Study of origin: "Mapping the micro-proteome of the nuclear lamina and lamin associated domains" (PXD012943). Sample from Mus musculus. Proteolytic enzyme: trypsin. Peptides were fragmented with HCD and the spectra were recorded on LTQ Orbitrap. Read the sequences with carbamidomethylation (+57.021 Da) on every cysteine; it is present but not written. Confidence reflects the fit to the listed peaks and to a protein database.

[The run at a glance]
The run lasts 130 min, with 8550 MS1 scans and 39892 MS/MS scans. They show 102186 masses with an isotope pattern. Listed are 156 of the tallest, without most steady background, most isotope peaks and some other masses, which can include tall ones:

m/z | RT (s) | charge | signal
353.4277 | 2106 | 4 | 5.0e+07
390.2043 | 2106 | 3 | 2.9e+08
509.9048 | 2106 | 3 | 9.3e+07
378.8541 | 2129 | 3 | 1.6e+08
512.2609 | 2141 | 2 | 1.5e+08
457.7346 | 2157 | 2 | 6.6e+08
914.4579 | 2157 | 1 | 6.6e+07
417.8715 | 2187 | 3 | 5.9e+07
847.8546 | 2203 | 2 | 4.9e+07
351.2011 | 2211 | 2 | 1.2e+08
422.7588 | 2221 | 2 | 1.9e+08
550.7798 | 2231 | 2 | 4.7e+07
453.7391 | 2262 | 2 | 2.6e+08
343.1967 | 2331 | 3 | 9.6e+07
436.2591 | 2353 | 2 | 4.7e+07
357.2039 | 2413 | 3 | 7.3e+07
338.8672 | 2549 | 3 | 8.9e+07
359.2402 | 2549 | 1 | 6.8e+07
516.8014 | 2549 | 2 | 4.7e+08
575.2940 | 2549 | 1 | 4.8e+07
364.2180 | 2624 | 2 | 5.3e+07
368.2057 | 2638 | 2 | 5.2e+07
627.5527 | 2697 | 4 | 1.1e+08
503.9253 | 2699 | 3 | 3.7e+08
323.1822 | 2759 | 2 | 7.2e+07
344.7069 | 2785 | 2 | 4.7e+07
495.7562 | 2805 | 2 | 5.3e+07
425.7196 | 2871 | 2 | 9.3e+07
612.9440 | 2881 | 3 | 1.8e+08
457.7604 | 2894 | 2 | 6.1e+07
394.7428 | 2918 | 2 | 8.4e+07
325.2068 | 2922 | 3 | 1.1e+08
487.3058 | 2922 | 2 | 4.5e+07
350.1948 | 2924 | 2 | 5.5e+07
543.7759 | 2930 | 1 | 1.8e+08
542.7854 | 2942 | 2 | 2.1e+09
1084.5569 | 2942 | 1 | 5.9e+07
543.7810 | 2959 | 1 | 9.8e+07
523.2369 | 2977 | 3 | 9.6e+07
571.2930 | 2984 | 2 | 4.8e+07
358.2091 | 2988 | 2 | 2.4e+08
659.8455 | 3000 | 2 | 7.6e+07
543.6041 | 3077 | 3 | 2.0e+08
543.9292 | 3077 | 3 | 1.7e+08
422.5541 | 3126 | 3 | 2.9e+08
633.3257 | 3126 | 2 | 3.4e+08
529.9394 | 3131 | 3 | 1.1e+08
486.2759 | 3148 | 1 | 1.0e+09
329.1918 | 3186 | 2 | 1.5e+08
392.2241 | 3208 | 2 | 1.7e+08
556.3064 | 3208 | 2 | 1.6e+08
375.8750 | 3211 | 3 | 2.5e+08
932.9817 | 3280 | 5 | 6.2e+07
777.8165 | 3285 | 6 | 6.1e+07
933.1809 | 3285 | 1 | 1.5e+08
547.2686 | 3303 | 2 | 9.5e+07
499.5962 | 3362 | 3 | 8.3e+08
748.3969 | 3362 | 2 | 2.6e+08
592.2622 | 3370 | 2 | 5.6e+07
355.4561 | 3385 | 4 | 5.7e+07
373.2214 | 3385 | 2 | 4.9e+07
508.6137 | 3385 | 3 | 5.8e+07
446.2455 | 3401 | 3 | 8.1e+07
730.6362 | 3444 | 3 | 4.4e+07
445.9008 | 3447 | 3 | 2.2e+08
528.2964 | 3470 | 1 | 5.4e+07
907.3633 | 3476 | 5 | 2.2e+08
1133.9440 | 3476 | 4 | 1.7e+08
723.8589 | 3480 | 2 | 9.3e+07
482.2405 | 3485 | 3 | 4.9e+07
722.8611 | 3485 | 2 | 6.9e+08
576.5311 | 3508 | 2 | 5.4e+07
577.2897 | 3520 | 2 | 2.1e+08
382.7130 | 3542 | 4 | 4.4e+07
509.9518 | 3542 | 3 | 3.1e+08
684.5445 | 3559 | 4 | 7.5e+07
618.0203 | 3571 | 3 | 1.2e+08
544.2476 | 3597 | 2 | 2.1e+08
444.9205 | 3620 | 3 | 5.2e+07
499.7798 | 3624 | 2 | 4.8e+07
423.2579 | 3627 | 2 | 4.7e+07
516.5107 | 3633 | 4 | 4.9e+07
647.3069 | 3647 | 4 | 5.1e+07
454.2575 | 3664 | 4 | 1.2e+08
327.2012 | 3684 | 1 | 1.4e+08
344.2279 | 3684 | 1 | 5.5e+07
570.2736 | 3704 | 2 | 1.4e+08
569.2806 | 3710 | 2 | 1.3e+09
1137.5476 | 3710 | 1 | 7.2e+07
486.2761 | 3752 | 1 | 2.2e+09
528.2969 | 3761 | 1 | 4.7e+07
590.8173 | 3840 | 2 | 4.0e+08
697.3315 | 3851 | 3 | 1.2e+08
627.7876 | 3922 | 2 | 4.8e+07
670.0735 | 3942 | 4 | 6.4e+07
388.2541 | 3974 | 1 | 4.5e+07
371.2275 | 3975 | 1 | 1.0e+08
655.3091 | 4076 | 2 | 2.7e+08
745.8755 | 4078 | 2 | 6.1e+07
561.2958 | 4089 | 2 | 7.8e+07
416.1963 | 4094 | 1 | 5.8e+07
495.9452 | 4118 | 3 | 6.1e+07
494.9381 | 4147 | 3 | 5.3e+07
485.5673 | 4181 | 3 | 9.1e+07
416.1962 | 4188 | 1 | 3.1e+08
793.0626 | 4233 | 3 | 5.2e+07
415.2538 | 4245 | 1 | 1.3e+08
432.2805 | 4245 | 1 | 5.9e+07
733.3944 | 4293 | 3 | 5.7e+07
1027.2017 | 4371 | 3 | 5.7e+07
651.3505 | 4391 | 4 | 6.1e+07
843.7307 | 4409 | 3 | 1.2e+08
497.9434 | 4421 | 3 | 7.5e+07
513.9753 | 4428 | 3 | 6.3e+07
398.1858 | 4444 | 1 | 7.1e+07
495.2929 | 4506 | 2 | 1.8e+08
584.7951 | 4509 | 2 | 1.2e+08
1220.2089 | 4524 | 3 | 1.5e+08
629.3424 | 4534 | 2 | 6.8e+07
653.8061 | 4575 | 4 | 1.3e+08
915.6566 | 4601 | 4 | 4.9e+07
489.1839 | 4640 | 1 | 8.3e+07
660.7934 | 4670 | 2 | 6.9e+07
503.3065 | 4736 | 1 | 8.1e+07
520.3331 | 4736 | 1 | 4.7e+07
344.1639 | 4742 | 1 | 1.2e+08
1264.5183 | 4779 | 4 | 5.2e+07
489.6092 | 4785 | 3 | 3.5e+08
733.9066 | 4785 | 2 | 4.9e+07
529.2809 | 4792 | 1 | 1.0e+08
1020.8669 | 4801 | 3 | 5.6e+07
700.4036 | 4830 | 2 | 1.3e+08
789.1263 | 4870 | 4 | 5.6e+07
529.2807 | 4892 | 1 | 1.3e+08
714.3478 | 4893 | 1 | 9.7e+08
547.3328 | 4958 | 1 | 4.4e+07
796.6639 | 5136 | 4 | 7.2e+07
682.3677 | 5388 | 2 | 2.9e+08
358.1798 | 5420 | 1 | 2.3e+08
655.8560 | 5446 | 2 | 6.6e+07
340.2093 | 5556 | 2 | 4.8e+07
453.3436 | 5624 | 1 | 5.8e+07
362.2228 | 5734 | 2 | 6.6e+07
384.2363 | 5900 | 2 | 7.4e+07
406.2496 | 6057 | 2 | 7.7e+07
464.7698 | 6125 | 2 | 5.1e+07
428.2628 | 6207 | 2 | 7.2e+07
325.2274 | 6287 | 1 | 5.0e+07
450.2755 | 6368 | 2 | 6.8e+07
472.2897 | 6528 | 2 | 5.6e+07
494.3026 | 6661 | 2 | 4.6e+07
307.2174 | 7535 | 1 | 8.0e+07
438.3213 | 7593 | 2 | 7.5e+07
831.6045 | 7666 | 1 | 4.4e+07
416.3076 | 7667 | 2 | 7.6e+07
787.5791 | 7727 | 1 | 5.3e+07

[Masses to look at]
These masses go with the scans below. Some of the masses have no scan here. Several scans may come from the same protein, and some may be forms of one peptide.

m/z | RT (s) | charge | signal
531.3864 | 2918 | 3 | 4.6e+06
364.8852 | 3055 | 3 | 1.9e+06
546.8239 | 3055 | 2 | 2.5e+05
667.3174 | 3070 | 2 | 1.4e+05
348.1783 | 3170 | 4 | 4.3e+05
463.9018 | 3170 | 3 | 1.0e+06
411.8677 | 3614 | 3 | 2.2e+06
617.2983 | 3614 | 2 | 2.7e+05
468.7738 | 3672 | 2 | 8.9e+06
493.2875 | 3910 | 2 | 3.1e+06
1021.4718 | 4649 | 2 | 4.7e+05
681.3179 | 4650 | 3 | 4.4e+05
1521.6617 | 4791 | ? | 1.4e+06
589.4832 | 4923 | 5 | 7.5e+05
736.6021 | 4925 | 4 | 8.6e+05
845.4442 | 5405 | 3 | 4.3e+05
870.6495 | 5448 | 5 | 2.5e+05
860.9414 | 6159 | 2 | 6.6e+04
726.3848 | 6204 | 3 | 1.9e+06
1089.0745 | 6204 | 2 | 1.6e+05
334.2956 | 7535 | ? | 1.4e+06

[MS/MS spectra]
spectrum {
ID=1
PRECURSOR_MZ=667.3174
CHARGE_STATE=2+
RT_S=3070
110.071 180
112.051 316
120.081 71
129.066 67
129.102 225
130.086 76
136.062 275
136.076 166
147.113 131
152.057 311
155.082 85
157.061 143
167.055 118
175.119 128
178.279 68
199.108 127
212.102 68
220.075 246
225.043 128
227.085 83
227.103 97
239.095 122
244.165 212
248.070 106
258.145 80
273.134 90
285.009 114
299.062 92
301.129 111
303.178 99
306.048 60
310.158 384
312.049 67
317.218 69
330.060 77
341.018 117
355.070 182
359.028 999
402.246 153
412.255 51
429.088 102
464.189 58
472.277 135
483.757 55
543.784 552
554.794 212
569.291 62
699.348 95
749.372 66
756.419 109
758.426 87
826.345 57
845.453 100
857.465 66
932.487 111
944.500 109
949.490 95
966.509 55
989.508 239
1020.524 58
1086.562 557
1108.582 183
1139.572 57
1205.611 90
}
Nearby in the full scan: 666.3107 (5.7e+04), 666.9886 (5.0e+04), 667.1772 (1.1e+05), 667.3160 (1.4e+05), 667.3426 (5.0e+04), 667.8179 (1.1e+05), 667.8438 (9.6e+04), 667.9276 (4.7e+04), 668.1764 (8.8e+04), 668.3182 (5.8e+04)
Annotation:
y1 +K 147.113
y3 +GL 317.218
y5 +SK(+226.08) 758.426
y6 +S 845.453
y7 +S 932.487
y8 +G 989.508
y9 +P 1086.562
y9^2 543.784
b2 +CS 248.070
y1-H2O 129.102
y1-NH3 130.086
a2 220.075
Sequence: CSPGSSSK(+226.08)GLK
Estimated confidence: probable, 90%
Could also be: none

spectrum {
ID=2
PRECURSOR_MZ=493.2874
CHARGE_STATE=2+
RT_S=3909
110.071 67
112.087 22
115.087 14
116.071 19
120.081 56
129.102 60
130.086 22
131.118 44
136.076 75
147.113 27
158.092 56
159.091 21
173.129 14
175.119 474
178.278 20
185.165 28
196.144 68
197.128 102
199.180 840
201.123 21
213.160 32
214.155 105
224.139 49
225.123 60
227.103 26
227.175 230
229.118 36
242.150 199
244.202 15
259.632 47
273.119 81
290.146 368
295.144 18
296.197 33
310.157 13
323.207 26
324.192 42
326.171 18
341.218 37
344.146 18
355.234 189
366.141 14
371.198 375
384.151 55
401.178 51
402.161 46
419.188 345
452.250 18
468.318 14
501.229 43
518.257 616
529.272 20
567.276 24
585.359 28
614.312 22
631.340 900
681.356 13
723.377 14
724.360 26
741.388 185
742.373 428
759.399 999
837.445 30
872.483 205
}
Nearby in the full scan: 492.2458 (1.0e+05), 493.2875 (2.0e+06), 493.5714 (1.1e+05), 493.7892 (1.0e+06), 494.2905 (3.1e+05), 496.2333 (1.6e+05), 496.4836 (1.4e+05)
Annotation:
y1 +R 175.119
y2 +D 290.146
y3 +E 419.188
y4 +V 518.257
y4^2 259.632
y5 +L 631.340
y6 +Q 759.399
y7 +L 872.483
b2 +LL 227.175
b3 +Q 355.234
b4 +L 468.318
y1-NH3 158.092
y2-NH3 273.119
y3-H2O 401.178
y3-NH3 402.161
y4-NH3 501.229
y5-NH3 614.312
y6-H2O 741.388
y6-NH3 742.373
y6-H2O^2 371.198
a2 199.180
int(LV-CO) 185.165
int(VE-CO) 201.123
int(LV) 213.160
int(LQ-CO) 214.155
int(VE) 229.118
int(LQ) 242.150
int(QLV) 341.218
int(VED) 344.146
immonium R-NH3 112.087
Sequence: LLQLVEDR
Estimated confidence: confident, 99%
Could also be: none

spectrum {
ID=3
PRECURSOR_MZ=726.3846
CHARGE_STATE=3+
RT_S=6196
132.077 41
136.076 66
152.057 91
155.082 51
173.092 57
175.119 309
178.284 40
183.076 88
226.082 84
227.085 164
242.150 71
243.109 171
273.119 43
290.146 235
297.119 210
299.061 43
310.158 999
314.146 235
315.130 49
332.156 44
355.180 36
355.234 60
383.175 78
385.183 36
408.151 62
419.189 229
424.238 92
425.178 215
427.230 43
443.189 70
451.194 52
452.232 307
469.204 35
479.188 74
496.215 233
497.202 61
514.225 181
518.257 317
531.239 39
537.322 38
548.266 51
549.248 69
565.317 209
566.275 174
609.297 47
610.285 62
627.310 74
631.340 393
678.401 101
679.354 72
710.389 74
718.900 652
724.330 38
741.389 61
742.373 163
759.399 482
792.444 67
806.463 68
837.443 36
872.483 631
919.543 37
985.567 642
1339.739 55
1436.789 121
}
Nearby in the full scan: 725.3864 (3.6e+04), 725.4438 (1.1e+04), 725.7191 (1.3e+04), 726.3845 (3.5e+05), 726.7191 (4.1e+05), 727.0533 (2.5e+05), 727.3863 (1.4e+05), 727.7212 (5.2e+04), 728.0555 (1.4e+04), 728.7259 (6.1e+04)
Compared with scan 2, the neutral mass is about 1191.57 Da heavier. The peaks in common include scan 2's y1, y2, y3, y4, y5, y6 and y7.
Annotation:
y1 +R 175.119
y2 +D 290.146
y3 +E 419.189
y4 +V 518.257
y5 +L 631.340
y6 +Q 759.399
y7 +L 872.483
y8 +L 985.567
y9 +K(+226.08) 1339.739
y10 +P 1436.789
y10^2 718.900
b3 +EAN 315.130
b4 +Q 443.189
b5 +A 514.225
b6 +I 627.310
y2-NH3 273.119
y6-H2O 741.389
y6-NH3 742.373
y10-NH3^2 710.389
b2-H2O 183.076
b3-H2O 297.119
b4-H2O 425.178
b5-H2O 496.215
b5-NH3 497.202
b6-H2O 609.297
b6-NH3 610.285
b7-NH3 724.330
a2 173.092
int(LQ) 242.150
int(NQ) 243.109
int(ANQ) 314.146
int(LLQ) 355.234
int(ANQA) 385.183
int(PK(+226.08)-CO) 424.238
int(NQAI) 427.230
int(PK(+226.08)) 452.232
int(PK(+226.08)L) 565.317
int(NPK(+226.08)) 566.275
int(PK(+226.08)LL) 678.401
int(PK(+226.08)LLQ) 806.463
int(PK(+226.08)LLQL) 919.543
Sequence: EANQAINPK(+226.08)LLQLVEDR
Estimated confidence: probable, 90%
Could also be: none

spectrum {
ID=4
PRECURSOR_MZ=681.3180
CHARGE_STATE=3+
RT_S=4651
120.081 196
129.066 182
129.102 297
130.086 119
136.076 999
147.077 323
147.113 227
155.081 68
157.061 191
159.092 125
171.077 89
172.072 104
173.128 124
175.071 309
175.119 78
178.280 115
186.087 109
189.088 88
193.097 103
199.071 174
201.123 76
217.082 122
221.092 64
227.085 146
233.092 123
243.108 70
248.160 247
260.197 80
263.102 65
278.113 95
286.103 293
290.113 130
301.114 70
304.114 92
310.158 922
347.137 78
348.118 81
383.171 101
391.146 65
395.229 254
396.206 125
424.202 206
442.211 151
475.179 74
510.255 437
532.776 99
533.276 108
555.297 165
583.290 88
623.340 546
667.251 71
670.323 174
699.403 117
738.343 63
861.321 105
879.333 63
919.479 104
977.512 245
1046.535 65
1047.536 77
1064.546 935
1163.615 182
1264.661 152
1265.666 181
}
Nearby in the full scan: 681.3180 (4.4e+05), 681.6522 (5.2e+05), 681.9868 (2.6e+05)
Annotation:
y1 +K 147.113
y2 +T 248.160
y3 +F 395.229
y4 +D 510.255
y5 +L 623.340
y6 +K(+226.08) 977.512
y7 +S 1064.546
y7^2 532.776
y8 +V 1163.615
y9 +T 1264.661
b2 +SS 175.071
b3 +E 304.114
b4 +S 391.146
b9 879.333
y1-H2O 129.102
y1-NH3 130.086
y7-H2O 1046.535
b2-H2O 157.061
b3-H2O 286.103
b9-H2O 861.321
a2 147.077
int(TV-CO) 173.128
int(GQ) 186.087
int(SE-CO) 189.088
int(SE-H2O) 199.071
int(TV) 201.123
int(SE) 217.082
int(DF) 263.102
int(DGQ) 301.114
int(SK(+226.08)-H2O) 424.202
int(SK(+226.08)) 442.211
int(SK(+226.08)L) 555.297
int(K(+226.08)LD) 583.290
int(SK(+226.08)LD) 670.323
immonium F 120.081
y7^2 M+1 533.276
y7-H2O M+1 1047.536
y9 M+1 1265.666
Sequence: SSESSDGQTVSK(+226.08)LDFTK
Estimated confidence: probable, 90%
Could also be: none

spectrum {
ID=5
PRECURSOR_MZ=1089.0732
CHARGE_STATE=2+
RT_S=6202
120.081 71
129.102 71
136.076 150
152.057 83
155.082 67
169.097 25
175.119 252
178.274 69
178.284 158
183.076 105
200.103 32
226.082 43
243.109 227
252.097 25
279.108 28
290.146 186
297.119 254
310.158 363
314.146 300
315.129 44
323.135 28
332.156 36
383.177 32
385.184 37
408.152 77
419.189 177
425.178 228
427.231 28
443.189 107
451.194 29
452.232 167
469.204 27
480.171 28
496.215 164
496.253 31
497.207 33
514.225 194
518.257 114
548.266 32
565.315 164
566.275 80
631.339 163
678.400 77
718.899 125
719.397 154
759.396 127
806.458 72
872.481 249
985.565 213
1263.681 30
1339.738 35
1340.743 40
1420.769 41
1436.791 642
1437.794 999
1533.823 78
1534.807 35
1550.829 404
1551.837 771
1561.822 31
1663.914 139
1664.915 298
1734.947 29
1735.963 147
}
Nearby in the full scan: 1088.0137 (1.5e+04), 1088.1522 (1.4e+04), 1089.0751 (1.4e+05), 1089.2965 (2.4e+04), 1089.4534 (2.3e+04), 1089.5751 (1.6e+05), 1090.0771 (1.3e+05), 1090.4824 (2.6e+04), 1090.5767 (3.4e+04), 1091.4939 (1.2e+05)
The same neutral mass as scan 3, at another charge and at about the same time. Shared peaks include that scan's y4, y5, y6, y7, y8, y9, y10 and y10^2.
Annotation:
y1 +R 175.119
y2 +D 290.146
y3 +E 419.189
y4 +V 518.257
y5 +L 631.339
y6 +Q 759.396
y7 +L 872.481
y8 +L 985.565
y9 +K(+226.08) 1339.738
y10 +P 1436.791
y10^2 718.899
y11 +N 1550.829
y12 +I 1663.914
y13 +A 1734.947
b3 +EAN 315.129
b4 +Q 443.189
b5 +A 514.225
y11-NH3 1533.823
b2-H2O 183.076
b3-H2O 297.119
b4-H2O 425.178
b5-H2O 496.215
int(QA) 200.103
int(NQ) 243.109
int(ANQ) 314.146
int(ANQA) 385.184
int(NQAI) 427.231
int(PK(+226.08)) 452.232
int(PK(+226.08)L) 565.315
int(NPK(+226.08)) 566.275
int(PK(+226.08)LL) 678.400
int(PK(+226.08)LLQ) 806.458
y10^2 M+1 719.397
y9 M+1 1340.743
y10 M+1 1437.794
Sequence: EANQAINPK(+226.08)LLQLVEDR
Estimated confidence: probable, 90%
Could also be: none

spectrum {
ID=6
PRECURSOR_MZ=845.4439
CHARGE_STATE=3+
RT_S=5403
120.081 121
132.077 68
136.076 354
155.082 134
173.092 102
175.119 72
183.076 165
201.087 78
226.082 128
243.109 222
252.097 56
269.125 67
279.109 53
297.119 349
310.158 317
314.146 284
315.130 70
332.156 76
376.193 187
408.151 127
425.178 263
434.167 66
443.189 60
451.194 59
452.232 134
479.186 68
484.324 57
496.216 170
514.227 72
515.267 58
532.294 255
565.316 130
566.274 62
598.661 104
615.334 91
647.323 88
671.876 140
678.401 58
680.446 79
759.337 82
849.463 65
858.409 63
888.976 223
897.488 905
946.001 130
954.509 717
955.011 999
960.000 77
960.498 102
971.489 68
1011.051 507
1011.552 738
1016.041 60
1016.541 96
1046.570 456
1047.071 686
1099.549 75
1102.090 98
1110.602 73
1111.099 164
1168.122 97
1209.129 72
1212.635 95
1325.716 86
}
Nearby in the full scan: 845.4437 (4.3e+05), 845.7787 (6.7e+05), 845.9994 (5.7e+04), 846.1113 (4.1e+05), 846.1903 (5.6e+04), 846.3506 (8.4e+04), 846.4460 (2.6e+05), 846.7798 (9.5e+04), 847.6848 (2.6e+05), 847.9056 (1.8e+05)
Against scan 3, the neutral mass is about 357.18 Da heavier. The peaks in common include that scan's b3, b4, b5 and y1. Shifted by that mass, divided by the ion's charge: scan 3's y2 to 647.323 (y6 here), y10^2 to 897.488 (y14^2 here).
Annotation:
y1 +R 175.119
y4 +GSG 376.193
y5 +R 532.294
y6 +D 647.323
y11^2 615.334
y12^2 +L 671.876
y14^2 +PK(+226.08) 897.488
y15^2 +N 954.509
y16^2 +I 1011.051
y17^2 +A 1046.570
y18^2 +Q 1110.602
b2 +EA 201.087
b3 +N 315.130
b4 +Q 443.189
b5 +A 514.227
y5-NH3 515.267
y7-NH3 759.337
y8-NH3 858.409
y9-NH3 971.489
y10-NH3 1099.549
y11-NH3 1212.635
y12-NH3 1325.716
y14-NH3^2 888.976
y15-NH3^2 946.001
y18-NH3^2 1102.090
b2-H2O 183.076
b3-H2O 297.119
b4-H2O 425.178
b5-H2O 496.216
a2 173.092
int(NQ) 243.109
int(ANQ) 314.146
int(PK(+226.08)) 452.232
int(PK(+226.08)L) 565.316
int(NPK(+226.08)) 566.274
int(PK(+226.08)LL) 678.401
y15^2 M+1 955.011
y16^2 M+1 1011.552
y17^2 M+1 1047.071
y18^2 M+1 1111.099
Sequence: EANQAINPK(+226.08)LLQLVEDRGSGR
Estimated confidence: probable, 90%
Could also be: none

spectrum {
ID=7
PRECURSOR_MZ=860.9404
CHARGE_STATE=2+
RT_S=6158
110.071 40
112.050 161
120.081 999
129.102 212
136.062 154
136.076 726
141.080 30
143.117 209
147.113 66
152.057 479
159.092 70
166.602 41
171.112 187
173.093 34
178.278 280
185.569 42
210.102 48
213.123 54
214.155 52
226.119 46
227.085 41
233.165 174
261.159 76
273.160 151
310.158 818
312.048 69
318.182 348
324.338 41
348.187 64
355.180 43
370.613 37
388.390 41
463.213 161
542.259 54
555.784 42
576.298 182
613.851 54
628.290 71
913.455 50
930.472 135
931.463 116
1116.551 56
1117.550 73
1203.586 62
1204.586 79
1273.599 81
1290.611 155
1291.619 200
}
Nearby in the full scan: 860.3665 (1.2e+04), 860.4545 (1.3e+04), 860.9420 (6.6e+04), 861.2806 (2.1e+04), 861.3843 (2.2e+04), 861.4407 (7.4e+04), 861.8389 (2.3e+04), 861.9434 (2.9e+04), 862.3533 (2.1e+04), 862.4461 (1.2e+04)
Annotation:
y1 +K 147.113
y3 +NS 348.187
y4 +D 463.213
y5 +L 576.298
y6 +K(+226.08) 930.472
y7 +W 1116.551
y8 +S 1203.586
y9 +S 1290.611
b2 +GL 171.112
b3 +F 318.182
y1-H2O 129.102
y9-NH3 1273.599
a2 143.117
int(SWK(+226.08)) 628.290
immonium F 120.081
immonium W 159.092
y7 M+1 1117.550
y8 M+1 1204.586
y9 M+1 1291.619
Sequence: GLFLSSWK(+226.08)LDNSK
Estimated confidence: probable, 90%
Could also be: none

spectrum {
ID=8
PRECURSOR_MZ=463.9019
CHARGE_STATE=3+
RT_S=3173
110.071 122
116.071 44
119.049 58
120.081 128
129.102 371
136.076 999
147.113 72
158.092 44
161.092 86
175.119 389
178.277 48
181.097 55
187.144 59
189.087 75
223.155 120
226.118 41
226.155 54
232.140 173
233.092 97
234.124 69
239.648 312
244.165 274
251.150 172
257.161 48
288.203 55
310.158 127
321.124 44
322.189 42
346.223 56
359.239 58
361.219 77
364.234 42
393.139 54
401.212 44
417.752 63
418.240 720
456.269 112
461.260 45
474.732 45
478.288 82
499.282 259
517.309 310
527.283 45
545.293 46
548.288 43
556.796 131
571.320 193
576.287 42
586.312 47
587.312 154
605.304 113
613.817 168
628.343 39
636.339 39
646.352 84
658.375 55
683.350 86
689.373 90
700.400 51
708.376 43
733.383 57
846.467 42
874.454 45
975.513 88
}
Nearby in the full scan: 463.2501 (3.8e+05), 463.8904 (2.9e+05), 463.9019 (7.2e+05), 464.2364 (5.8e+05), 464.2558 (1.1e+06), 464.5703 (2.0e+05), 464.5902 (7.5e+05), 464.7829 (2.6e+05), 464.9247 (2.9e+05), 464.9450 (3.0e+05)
Annotation:
y1 +R 175.119
y3 +FR 478.288
y3^2 239.648
y6^2 +KLD 417.752
y7^2 +Y 499.282
y8^2 +D 556.796
y9^2 +N 613.817
b3 +YND 393.139
y1-NH3 158.092
y3-NH3 461.260
y4-NH3 576.287
y5-NH3 689.373
y8-NH3^2 548.288
y9-NH3^2 605.304
immonium F 120.081
immonium Y 136.076
Sequence: YNDYKLDFRR
Estimated confidence: confident, 99%
Could also be: none
Probably co-isolated: TSVKELSEVGSVR (3+, m/z 464.26): b2 189.087, y3 361.219, y4 418.240, y5 517.309, b5 545.293, y6 646.352, b6 658.375, y7 733.383, y8 846.467, b8 874.454, y9 975.513

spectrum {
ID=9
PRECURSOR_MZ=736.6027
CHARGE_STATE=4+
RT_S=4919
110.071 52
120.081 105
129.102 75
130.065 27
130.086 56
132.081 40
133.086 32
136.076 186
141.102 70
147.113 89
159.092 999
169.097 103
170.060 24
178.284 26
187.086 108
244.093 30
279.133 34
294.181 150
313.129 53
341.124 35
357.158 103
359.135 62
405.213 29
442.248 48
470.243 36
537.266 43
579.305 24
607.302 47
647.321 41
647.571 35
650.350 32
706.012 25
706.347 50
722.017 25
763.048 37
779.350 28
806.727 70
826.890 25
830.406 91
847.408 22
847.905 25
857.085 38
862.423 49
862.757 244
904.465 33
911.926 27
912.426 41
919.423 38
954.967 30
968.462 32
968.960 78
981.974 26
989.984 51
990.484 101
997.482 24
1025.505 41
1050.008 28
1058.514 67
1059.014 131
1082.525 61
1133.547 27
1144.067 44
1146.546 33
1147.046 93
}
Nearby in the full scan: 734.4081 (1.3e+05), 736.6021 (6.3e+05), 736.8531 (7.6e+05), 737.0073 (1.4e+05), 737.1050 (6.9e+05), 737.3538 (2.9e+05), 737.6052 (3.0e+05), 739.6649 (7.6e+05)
Annotation:
y1 +K 147.113
y2 +F 294.181
y4 +NE 537.266
y5 +L 650.350
y16^2 989.984
y17^2 +H 1058.514
y17^3 706.012
y22^3 862.423
b3 +DGW 359.135
y1-H2O 129.102
y1-NH3 130.086
y3-H2O 405.213
y17-NH3^2 1050.008
b3-H2O 341.124
int(PA-CO) 141.102
int(PA) 169.097
int(NE) 244.093
int(PAMG) 357.158
int(PAMGI) 470.243
int(PAMGIH) 607.302
immonium H 110.071
immonium F 120.081
immonium W 159.092
y17^3 M+1 706.347
y16^2 M+1 990.484
y17^2 M+1 1059.014
Sequence: DGWPAMGIHGDKSQQERDWVLNEFK
Estimated confidence: probable, 90%
Could also be: none

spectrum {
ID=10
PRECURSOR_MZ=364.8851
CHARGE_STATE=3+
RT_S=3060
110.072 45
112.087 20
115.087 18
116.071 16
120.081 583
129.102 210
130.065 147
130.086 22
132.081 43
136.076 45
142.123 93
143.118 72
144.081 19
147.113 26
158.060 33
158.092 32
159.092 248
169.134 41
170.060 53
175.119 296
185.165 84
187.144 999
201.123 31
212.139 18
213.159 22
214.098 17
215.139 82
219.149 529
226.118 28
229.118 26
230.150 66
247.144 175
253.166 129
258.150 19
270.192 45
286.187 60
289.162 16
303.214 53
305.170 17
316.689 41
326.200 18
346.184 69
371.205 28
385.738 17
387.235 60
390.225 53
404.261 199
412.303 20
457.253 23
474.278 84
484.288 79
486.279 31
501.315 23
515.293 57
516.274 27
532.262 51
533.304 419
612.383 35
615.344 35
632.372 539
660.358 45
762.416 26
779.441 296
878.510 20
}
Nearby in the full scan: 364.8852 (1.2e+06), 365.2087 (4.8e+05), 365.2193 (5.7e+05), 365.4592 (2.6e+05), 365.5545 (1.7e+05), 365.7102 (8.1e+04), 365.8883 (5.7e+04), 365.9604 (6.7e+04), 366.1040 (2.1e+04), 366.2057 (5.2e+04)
Annotation:
y1 +R 175.119
y2 +K 303.214
y3 +T 404.261
y4 +E 533.304
y5 +V 632.372
y5^2 316.689
y6 +F 779.441
y6^2 390.225
y7 +V 878.510
b2 +TI 215.139
y1-NH3 158.092
y2-NH3 286.187
y3-NH3 387.235
y4-H2O 515.293
y4-NH3 516.274
y4-H2O^2 258.150
y5-NH3 615.344
y6-NH3 762.416
a2 187.144
int(IV-CO) 185.165
int(VE-CO) 201.123
int(TK-H2O) 212.139
int(IV) 213.159
int(VF-CO) 219.149
int(VE) 229.118
int(TK) 230.150
int(VF) 247.144
immonium R-NH3 112.087
immonium F 120.081
Sequence: TIVFVETKR
Estimated confidence: confident, 99%
Could also be: none

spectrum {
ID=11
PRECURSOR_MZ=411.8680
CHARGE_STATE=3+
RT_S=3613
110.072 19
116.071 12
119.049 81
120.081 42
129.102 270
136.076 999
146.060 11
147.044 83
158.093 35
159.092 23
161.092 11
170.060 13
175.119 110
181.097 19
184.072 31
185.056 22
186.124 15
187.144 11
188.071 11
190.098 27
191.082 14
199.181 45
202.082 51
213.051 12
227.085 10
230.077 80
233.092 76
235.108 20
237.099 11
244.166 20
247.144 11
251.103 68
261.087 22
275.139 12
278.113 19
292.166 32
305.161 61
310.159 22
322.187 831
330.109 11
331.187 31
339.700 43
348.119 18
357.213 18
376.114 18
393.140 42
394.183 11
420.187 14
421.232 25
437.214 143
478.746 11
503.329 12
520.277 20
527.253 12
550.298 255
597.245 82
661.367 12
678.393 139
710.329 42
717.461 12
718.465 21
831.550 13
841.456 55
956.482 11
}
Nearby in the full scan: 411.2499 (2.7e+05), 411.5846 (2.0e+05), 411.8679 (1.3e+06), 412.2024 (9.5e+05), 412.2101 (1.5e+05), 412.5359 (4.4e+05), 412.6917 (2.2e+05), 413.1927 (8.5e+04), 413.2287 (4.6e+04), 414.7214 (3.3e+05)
Compared with scan 8, this peptide measures about 156.10 Da lighter. Recurring here: scan 8's b3 and y1. Shifted by that mass, divided by the ion's charge: scan 8's y3 to 322.187 (y2 here), y6^2 to 339.700 (y5^2 here), y7^2 to 421.232 (y6^2 here), y8^2 to 478.746 (y7^2 here).
Annotation:
y1 +R 175.119
y2 +F 322.187
y3 +D 437.214
y4 +L 550.298
y5 +K 678.393
y5^2 339.700
y6 +Y 841.456
y6^2 421.232
y7 +D 956.482
y7^2 478.746
b2 +YN 278.113
b3 +D 393.140
y1-NH3 158.093
y2-NH3 305.161
y3-NH3 420.187
y5-NH3 661.367
y5-NH3^2 331.187
y8-NH3^2 527.253
b2-NH3 261.087
b3-NH3 376.114
int(ND-CO) 202.082
int(ND) 230.077
int(YK) 292.166
int(KLD) 357.213
int(DYKL) 520.277
immonium F 120.081
immonium Y 136.076
Sequence: YNDYKLDFR
Estimated confidence: confident, 99%
Could also be: none

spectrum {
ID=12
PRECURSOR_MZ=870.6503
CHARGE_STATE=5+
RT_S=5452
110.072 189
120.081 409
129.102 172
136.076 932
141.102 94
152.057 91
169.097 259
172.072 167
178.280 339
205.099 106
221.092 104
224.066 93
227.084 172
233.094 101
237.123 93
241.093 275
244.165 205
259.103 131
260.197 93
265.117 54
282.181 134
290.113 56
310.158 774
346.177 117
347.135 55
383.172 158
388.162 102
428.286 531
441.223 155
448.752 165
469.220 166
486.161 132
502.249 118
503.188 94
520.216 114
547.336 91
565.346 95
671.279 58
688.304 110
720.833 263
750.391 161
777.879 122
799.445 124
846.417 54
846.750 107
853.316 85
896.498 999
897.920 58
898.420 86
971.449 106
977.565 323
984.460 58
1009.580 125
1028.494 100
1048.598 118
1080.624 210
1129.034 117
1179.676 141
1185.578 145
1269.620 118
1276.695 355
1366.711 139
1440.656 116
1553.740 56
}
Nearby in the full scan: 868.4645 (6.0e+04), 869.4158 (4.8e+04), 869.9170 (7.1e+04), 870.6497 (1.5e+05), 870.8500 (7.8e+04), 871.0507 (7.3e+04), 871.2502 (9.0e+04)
Annotation:
y2 +LK 260.197
y4 +PA 428.286
y5 +H 565.346
y7 +SF 799.445
y8 +P 896.498
y8^2 448.752
y9 +L 1009.580
y10 +A 1080.624
y11 +V 1179.676
y25^2 1366.711
b2 +NG 172.072
b3 +S 259.103
b5 +FN 520.216
b7 +PA 688.304
y1-H2O 129.102
b3-H2O 241.093
b4-H2O 388.162
b5-NH3 503.188
b7-NH3 671.279
b10-H2O 984.460
int(PA-CO) 141.102
int(PA) 169.097
int(PAI) 282.181
int(PSFH) 469.220
int(FK(+226.08)) 502.249
immonium H 110.072
immonium F 120.081
immonium Y 136.076
Sequence: NGSFNPAISNIFK(+226.08)PTSQHYRNPSSNALVALPSFHPALK picked at isotope +1
Estimated confidence: possible, 40%
Could also be: none

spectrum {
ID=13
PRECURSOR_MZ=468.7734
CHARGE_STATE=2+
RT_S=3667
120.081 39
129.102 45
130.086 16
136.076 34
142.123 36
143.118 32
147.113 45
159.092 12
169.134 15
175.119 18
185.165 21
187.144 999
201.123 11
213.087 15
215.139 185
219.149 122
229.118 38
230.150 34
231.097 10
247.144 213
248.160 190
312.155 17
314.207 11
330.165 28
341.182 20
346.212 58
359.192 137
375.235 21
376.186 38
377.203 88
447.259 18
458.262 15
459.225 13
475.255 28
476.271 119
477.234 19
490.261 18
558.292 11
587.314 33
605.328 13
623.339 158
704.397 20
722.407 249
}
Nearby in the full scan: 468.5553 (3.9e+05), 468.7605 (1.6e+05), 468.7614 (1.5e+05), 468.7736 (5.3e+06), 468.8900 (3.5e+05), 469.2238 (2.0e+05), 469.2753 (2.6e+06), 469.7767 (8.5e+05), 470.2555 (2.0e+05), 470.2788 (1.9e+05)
Annotation:
y1 +K 147.113
y2 +T 248.160
y3 +E 377.203
y4 +V 476.271
y5 +F 623.339
y6 +V 722.407
b2 +TI 215.139
b3 +V 314.207
y1-H2O 129.102
y1-NH3 130.086
y2-H2O 230.150
y3-H2O 359.192
y4-H2O 458.262
y5-H2O 605.328
y6-H2O 704.397
a2 187.144
int(VE-CO) 201.123
int(ET-H2O) 213.087
int(VF-CO) 219.149
int(VE) 229.118
int(ET) 231.097
int(VF) 247.144
int(VET-H2O) 312.155
int(VET) 330.165
int(VFV) 346.212
int(FVE) 376.186
int(VFVE) 475.255
int(FVET) 477.234
immonium F 120.081
Sequence: TIVFVETK
Estimated confidence: possible, 50%
Could also be: TLVFVETK [possible, 50%]

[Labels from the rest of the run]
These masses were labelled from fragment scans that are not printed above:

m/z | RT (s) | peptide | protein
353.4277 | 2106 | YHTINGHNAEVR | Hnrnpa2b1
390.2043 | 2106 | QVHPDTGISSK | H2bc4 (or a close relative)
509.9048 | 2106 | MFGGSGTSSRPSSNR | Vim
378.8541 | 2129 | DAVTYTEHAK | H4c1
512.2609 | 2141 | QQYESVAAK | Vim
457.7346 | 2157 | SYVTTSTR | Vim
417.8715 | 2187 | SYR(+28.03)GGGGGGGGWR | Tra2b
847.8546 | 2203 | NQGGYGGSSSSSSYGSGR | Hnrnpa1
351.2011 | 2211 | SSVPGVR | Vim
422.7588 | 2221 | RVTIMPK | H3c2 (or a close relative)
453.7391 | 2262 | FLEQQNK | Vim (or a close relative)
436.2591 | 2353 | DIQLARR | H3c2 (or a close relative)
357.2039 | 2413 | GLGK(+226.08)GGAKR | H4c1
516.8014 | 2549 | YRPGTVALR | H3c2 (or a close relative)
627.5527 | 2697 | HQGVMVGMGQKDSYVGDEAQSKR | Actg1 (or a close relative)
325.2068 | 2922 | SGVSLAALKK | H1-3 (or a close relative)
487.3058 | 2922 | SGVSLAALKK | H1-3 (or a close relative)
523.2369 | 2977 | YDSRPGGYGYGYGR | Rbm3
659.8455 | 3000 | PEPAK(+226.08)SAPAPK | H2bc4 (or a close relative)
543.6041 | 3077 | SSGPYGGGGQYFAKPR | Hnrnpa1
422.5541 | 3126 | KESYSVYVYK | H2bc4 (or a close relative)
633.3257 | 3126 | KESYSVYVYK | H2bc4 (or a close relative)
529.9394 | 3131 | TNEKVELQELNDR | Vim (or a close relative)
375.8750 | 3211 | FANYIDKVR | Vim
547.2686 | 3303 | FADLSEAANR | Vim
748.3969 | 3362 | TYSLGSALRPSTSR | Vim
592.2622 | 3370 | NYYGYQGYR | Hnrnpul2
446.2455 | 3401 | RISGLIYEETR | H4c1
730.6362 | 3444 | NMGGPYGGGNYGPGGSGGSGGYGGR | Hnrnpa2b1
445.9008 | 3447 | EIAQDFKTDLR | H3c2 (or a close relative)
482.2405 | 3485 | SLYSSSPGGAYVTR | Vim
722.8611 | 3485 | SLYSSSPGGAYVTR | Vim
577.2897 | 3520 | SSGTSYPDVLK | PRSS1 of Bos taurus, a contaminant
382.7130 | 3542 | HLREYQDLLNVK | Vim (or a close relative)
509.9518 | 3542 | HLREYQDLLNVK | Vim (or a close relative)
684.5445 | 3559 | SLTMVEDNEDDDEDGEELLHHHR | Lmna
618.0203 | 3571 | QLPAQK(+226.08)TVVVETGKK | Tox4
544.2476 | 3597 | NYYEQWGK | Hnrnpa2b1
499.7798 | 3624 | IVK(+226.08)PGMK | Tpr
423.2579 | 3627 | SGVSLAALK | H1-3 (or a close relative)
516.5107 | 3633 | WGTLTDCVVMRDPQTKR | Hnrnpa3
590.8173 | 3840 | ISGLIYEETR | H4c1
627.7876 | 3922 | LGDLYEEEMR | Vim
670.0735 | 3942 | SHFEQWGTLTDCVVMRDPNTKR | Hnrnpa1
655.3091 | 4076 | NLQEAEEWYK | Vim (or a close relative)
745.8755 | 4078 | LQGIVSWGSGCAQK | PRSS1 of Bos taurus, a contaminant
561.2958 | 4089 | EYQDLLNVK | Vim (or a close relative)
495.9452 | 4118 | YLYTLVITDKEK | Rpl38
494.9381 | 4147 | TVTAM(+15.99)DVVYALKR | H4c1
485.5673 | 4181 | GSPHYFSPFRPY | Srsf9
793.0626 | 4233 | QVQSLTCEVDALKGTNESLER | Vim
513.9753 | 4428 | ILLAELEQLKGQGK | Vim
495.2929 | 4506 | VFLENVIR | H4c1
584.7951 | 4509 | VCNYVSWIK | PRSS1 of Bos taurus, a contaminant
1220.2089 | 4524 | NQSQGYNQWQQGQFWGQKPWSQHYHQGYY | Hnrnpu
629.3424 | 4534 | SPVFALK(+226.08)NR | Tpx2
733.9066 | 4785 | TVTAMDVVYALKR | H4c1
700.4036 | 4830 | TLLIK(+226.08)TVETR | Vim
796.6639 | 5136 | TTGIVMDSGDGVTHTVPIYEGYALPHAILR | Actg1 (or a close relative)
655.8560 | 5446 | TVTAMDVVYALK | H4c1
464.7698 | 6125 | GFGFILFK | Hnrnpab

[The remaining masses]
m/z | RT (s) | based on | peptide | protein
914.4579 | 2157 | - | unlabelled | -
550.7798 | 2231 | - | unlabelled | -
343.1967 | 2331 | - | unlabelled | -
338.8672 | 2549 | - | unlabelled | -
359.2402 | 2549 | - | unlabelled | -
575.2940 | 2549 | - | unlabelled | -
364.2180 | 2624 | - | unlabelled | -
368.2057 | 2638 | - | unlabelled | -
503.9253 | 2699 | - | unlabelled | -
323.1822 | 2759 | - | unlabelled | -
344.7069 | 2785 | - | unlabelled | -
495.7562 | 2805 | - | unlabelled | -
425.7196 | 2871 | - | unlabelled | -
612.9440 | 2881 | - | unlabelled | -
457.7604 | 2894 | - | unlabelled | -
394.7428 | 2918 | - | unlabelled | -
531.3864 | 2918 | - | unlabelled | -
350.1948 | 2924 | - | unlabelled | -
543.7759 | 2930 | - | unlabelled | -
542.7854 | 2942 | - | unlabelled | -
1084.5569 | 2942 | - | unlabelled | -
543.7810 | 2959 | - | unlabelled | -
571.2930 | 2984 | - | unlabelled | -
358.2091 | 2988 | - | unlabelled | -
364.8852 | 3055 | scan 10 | TIVFVETKR | Ddx5
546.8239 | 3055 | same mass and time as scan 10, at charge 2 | TIVFVETKR | Ddx5
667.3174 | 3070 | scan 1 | CSPGSSSK(+226.08)GLK | Znf280c
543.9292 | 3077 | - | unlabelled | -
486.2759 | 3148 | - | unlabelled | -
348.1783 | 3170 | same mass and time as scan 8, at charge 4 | YNDYKLDFRR | Srrt
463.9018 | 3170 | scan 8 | YNDYKLDFRR | Srrt
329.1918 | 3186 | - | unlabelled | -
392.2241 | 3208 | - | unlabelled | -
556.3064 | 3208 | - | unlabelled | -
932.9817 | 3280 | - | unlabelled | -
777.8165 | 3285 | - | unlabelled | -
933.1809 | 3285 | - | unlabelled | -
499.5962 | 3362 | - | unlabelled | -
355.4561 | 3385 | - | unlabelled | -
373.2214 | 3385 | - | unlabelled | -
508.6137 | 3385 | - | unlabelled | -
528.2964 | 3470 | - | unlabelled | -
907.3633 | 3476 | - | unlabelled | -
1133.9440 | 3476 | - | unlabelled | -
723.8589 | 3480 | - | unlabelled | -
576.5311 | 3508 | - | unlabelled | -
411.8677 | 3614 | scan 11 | YNDYKLDFR | Srrt
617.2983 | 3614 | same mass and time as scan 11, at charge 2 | YNDYKLDFR | Srrt
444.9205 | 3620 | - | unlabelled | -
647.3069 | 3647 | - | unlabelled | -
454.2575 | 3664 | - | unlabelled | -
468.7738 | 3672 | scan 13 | TIVFVETK (I or L uncertain) | Ddx5 (or a close relative)
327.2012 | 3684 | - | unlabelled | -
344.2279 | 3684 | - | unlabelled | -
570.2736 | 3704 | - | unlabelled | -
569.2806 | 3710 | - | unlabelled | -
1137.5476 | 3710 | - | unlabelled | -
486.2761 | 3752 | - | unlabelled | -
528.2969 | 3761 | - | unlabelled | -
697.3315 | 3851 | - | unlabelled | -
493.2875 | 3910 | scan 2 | LLQLVEDR | Ddx5
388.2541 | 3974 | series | probably a PEG-type polymer or detergent, in a series with steps of C2H4O | -
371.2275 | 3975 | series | probably a PEG-type polymer or detergent, in a series with steps of C2H4O | -
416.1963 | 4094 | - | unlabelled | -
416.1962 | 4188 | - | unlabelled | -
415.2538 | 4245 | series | probably a PEG-type polymer or detergent, in a series with steps of C2H4O | -
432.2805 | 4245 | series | probably a PEG-type polymer or detergent, in a series with steps of C2H4O | -
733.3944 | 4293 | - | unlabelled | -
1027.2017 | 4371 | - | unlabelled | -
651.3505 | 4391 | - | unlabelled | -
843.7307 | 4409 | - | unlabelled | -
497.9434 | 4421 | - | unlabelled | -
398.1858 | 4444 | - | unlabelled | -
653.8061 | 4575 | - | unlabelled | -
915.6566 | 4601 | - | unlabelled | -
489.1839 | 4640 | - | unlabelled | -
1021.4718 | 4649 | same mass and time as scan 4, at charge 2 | SSESSDGQTVSK(+226.08)LDFTK | Znf280c
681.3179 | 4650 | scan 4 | SSESSDGQTVSK(+226.08)LDFTK | Znf280c
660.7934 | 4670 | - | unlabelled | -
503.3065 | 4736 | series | probably a PEG-type polymer or detergent, in a series with steps of C2H4O | -
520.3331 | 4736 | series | probably a PEG-type polymer or detergent, in a series with steps of C2H4O | -
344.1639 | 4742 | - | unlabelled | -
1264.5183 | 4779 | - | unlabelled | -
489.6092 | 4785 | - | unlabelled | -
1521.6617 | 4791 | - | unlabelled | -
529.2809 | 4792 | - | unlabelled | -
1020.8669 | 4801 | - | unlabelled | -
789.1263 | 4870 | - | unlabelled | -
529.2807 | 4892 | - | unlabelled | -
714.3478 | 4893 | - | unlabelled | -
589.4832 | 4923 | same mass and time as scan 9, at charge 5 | DGWPAMGIHGDKSQQERDWVLNEFK | Ddx5
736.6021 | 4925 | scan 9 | DGWPAMGIHGDKSQQERDWVLNEFK | Ddx5
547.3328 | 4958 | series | probably a PEG-type polymer or detergent, in a series with steps of C2H4O | -
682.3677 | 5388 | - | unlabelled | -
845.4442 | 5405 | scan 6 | EANQAINPK(+226.08)LLQLVEDRGSGR | Ddx5
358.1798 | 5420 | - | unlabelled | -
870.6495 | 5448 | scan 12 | NGSFNPAISNIFK(+226.08)PTSQHYRNPSSNALVALPSFHPALK picked at isotope +1 (only a guess) | Znf280c, if the peptide is right
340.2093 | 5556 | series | probably a PEG-type polymer or detergent, in a series with steps of C2H4O | -
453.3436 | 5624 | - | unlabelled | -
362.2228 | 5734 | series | probably a PEG-type polymer or detergent, in a series with steps of C2H4O | -
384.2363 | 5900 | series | probably a PEG-type polymer or detergent, in a series with steps of C2H4O | -
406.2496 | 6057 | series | probably a PEG-type polymer or detergent, in a series with steps of C2H4O | -
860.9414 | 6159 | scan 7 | GLFLSSWK(+226.08)LDNSK | Znf280c
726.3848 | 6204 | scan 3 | EANQAINPK(+226.08)LLQLVEDR | Ddx5
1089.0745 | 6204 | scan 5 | EANQAINPK(+226.08)LLQLVEDR | Ddx5
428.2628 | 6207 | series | probably a PEG-type polymer or detergent, in a series with steps of C2H4O | -
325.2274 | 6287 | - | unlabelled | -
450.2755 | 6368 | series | probably a PEG-type polymer or detergent, in a series with steps of C2H4O | -
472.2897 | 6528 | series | probably a PEG-type polymer or detergent, in a series with steps of C2H4O | -
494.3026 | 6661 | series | probably a PEG-type polymer or detergent, in a series with steps of C2H4O | -
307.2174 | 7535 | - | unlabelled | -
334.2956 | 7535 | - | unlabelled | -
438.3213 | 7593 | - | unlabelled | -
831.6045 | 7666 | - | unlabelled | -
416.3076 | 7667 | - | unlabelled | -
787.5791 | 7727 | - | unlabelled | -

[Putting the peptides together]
- Scans 1, 4 and 7: 3 peptides of Zinc finger protein 280C (Znf280c, Q6P3Y5). These scans cover residues 11-23, 75-85 and 124-140 of its 742 residues. Scan 12 may belong here too.
- Scans 2, 3, 5, 6, 9, 10 and 13: 6 peptides of Probable ATP-dependent RNA helicase DDX5 (Ddx5, Q61656). These scans cover residues 344-352, 364-388 and 462-482 of its 614 residues. 1 of the peptides could also come from a close relative.
- Scans 8 and 11: 2 peptides of Serrate RNA effector molecule homolog (Srrt, Q99MR6). These scans cover residues 172-181 of its 875 residues.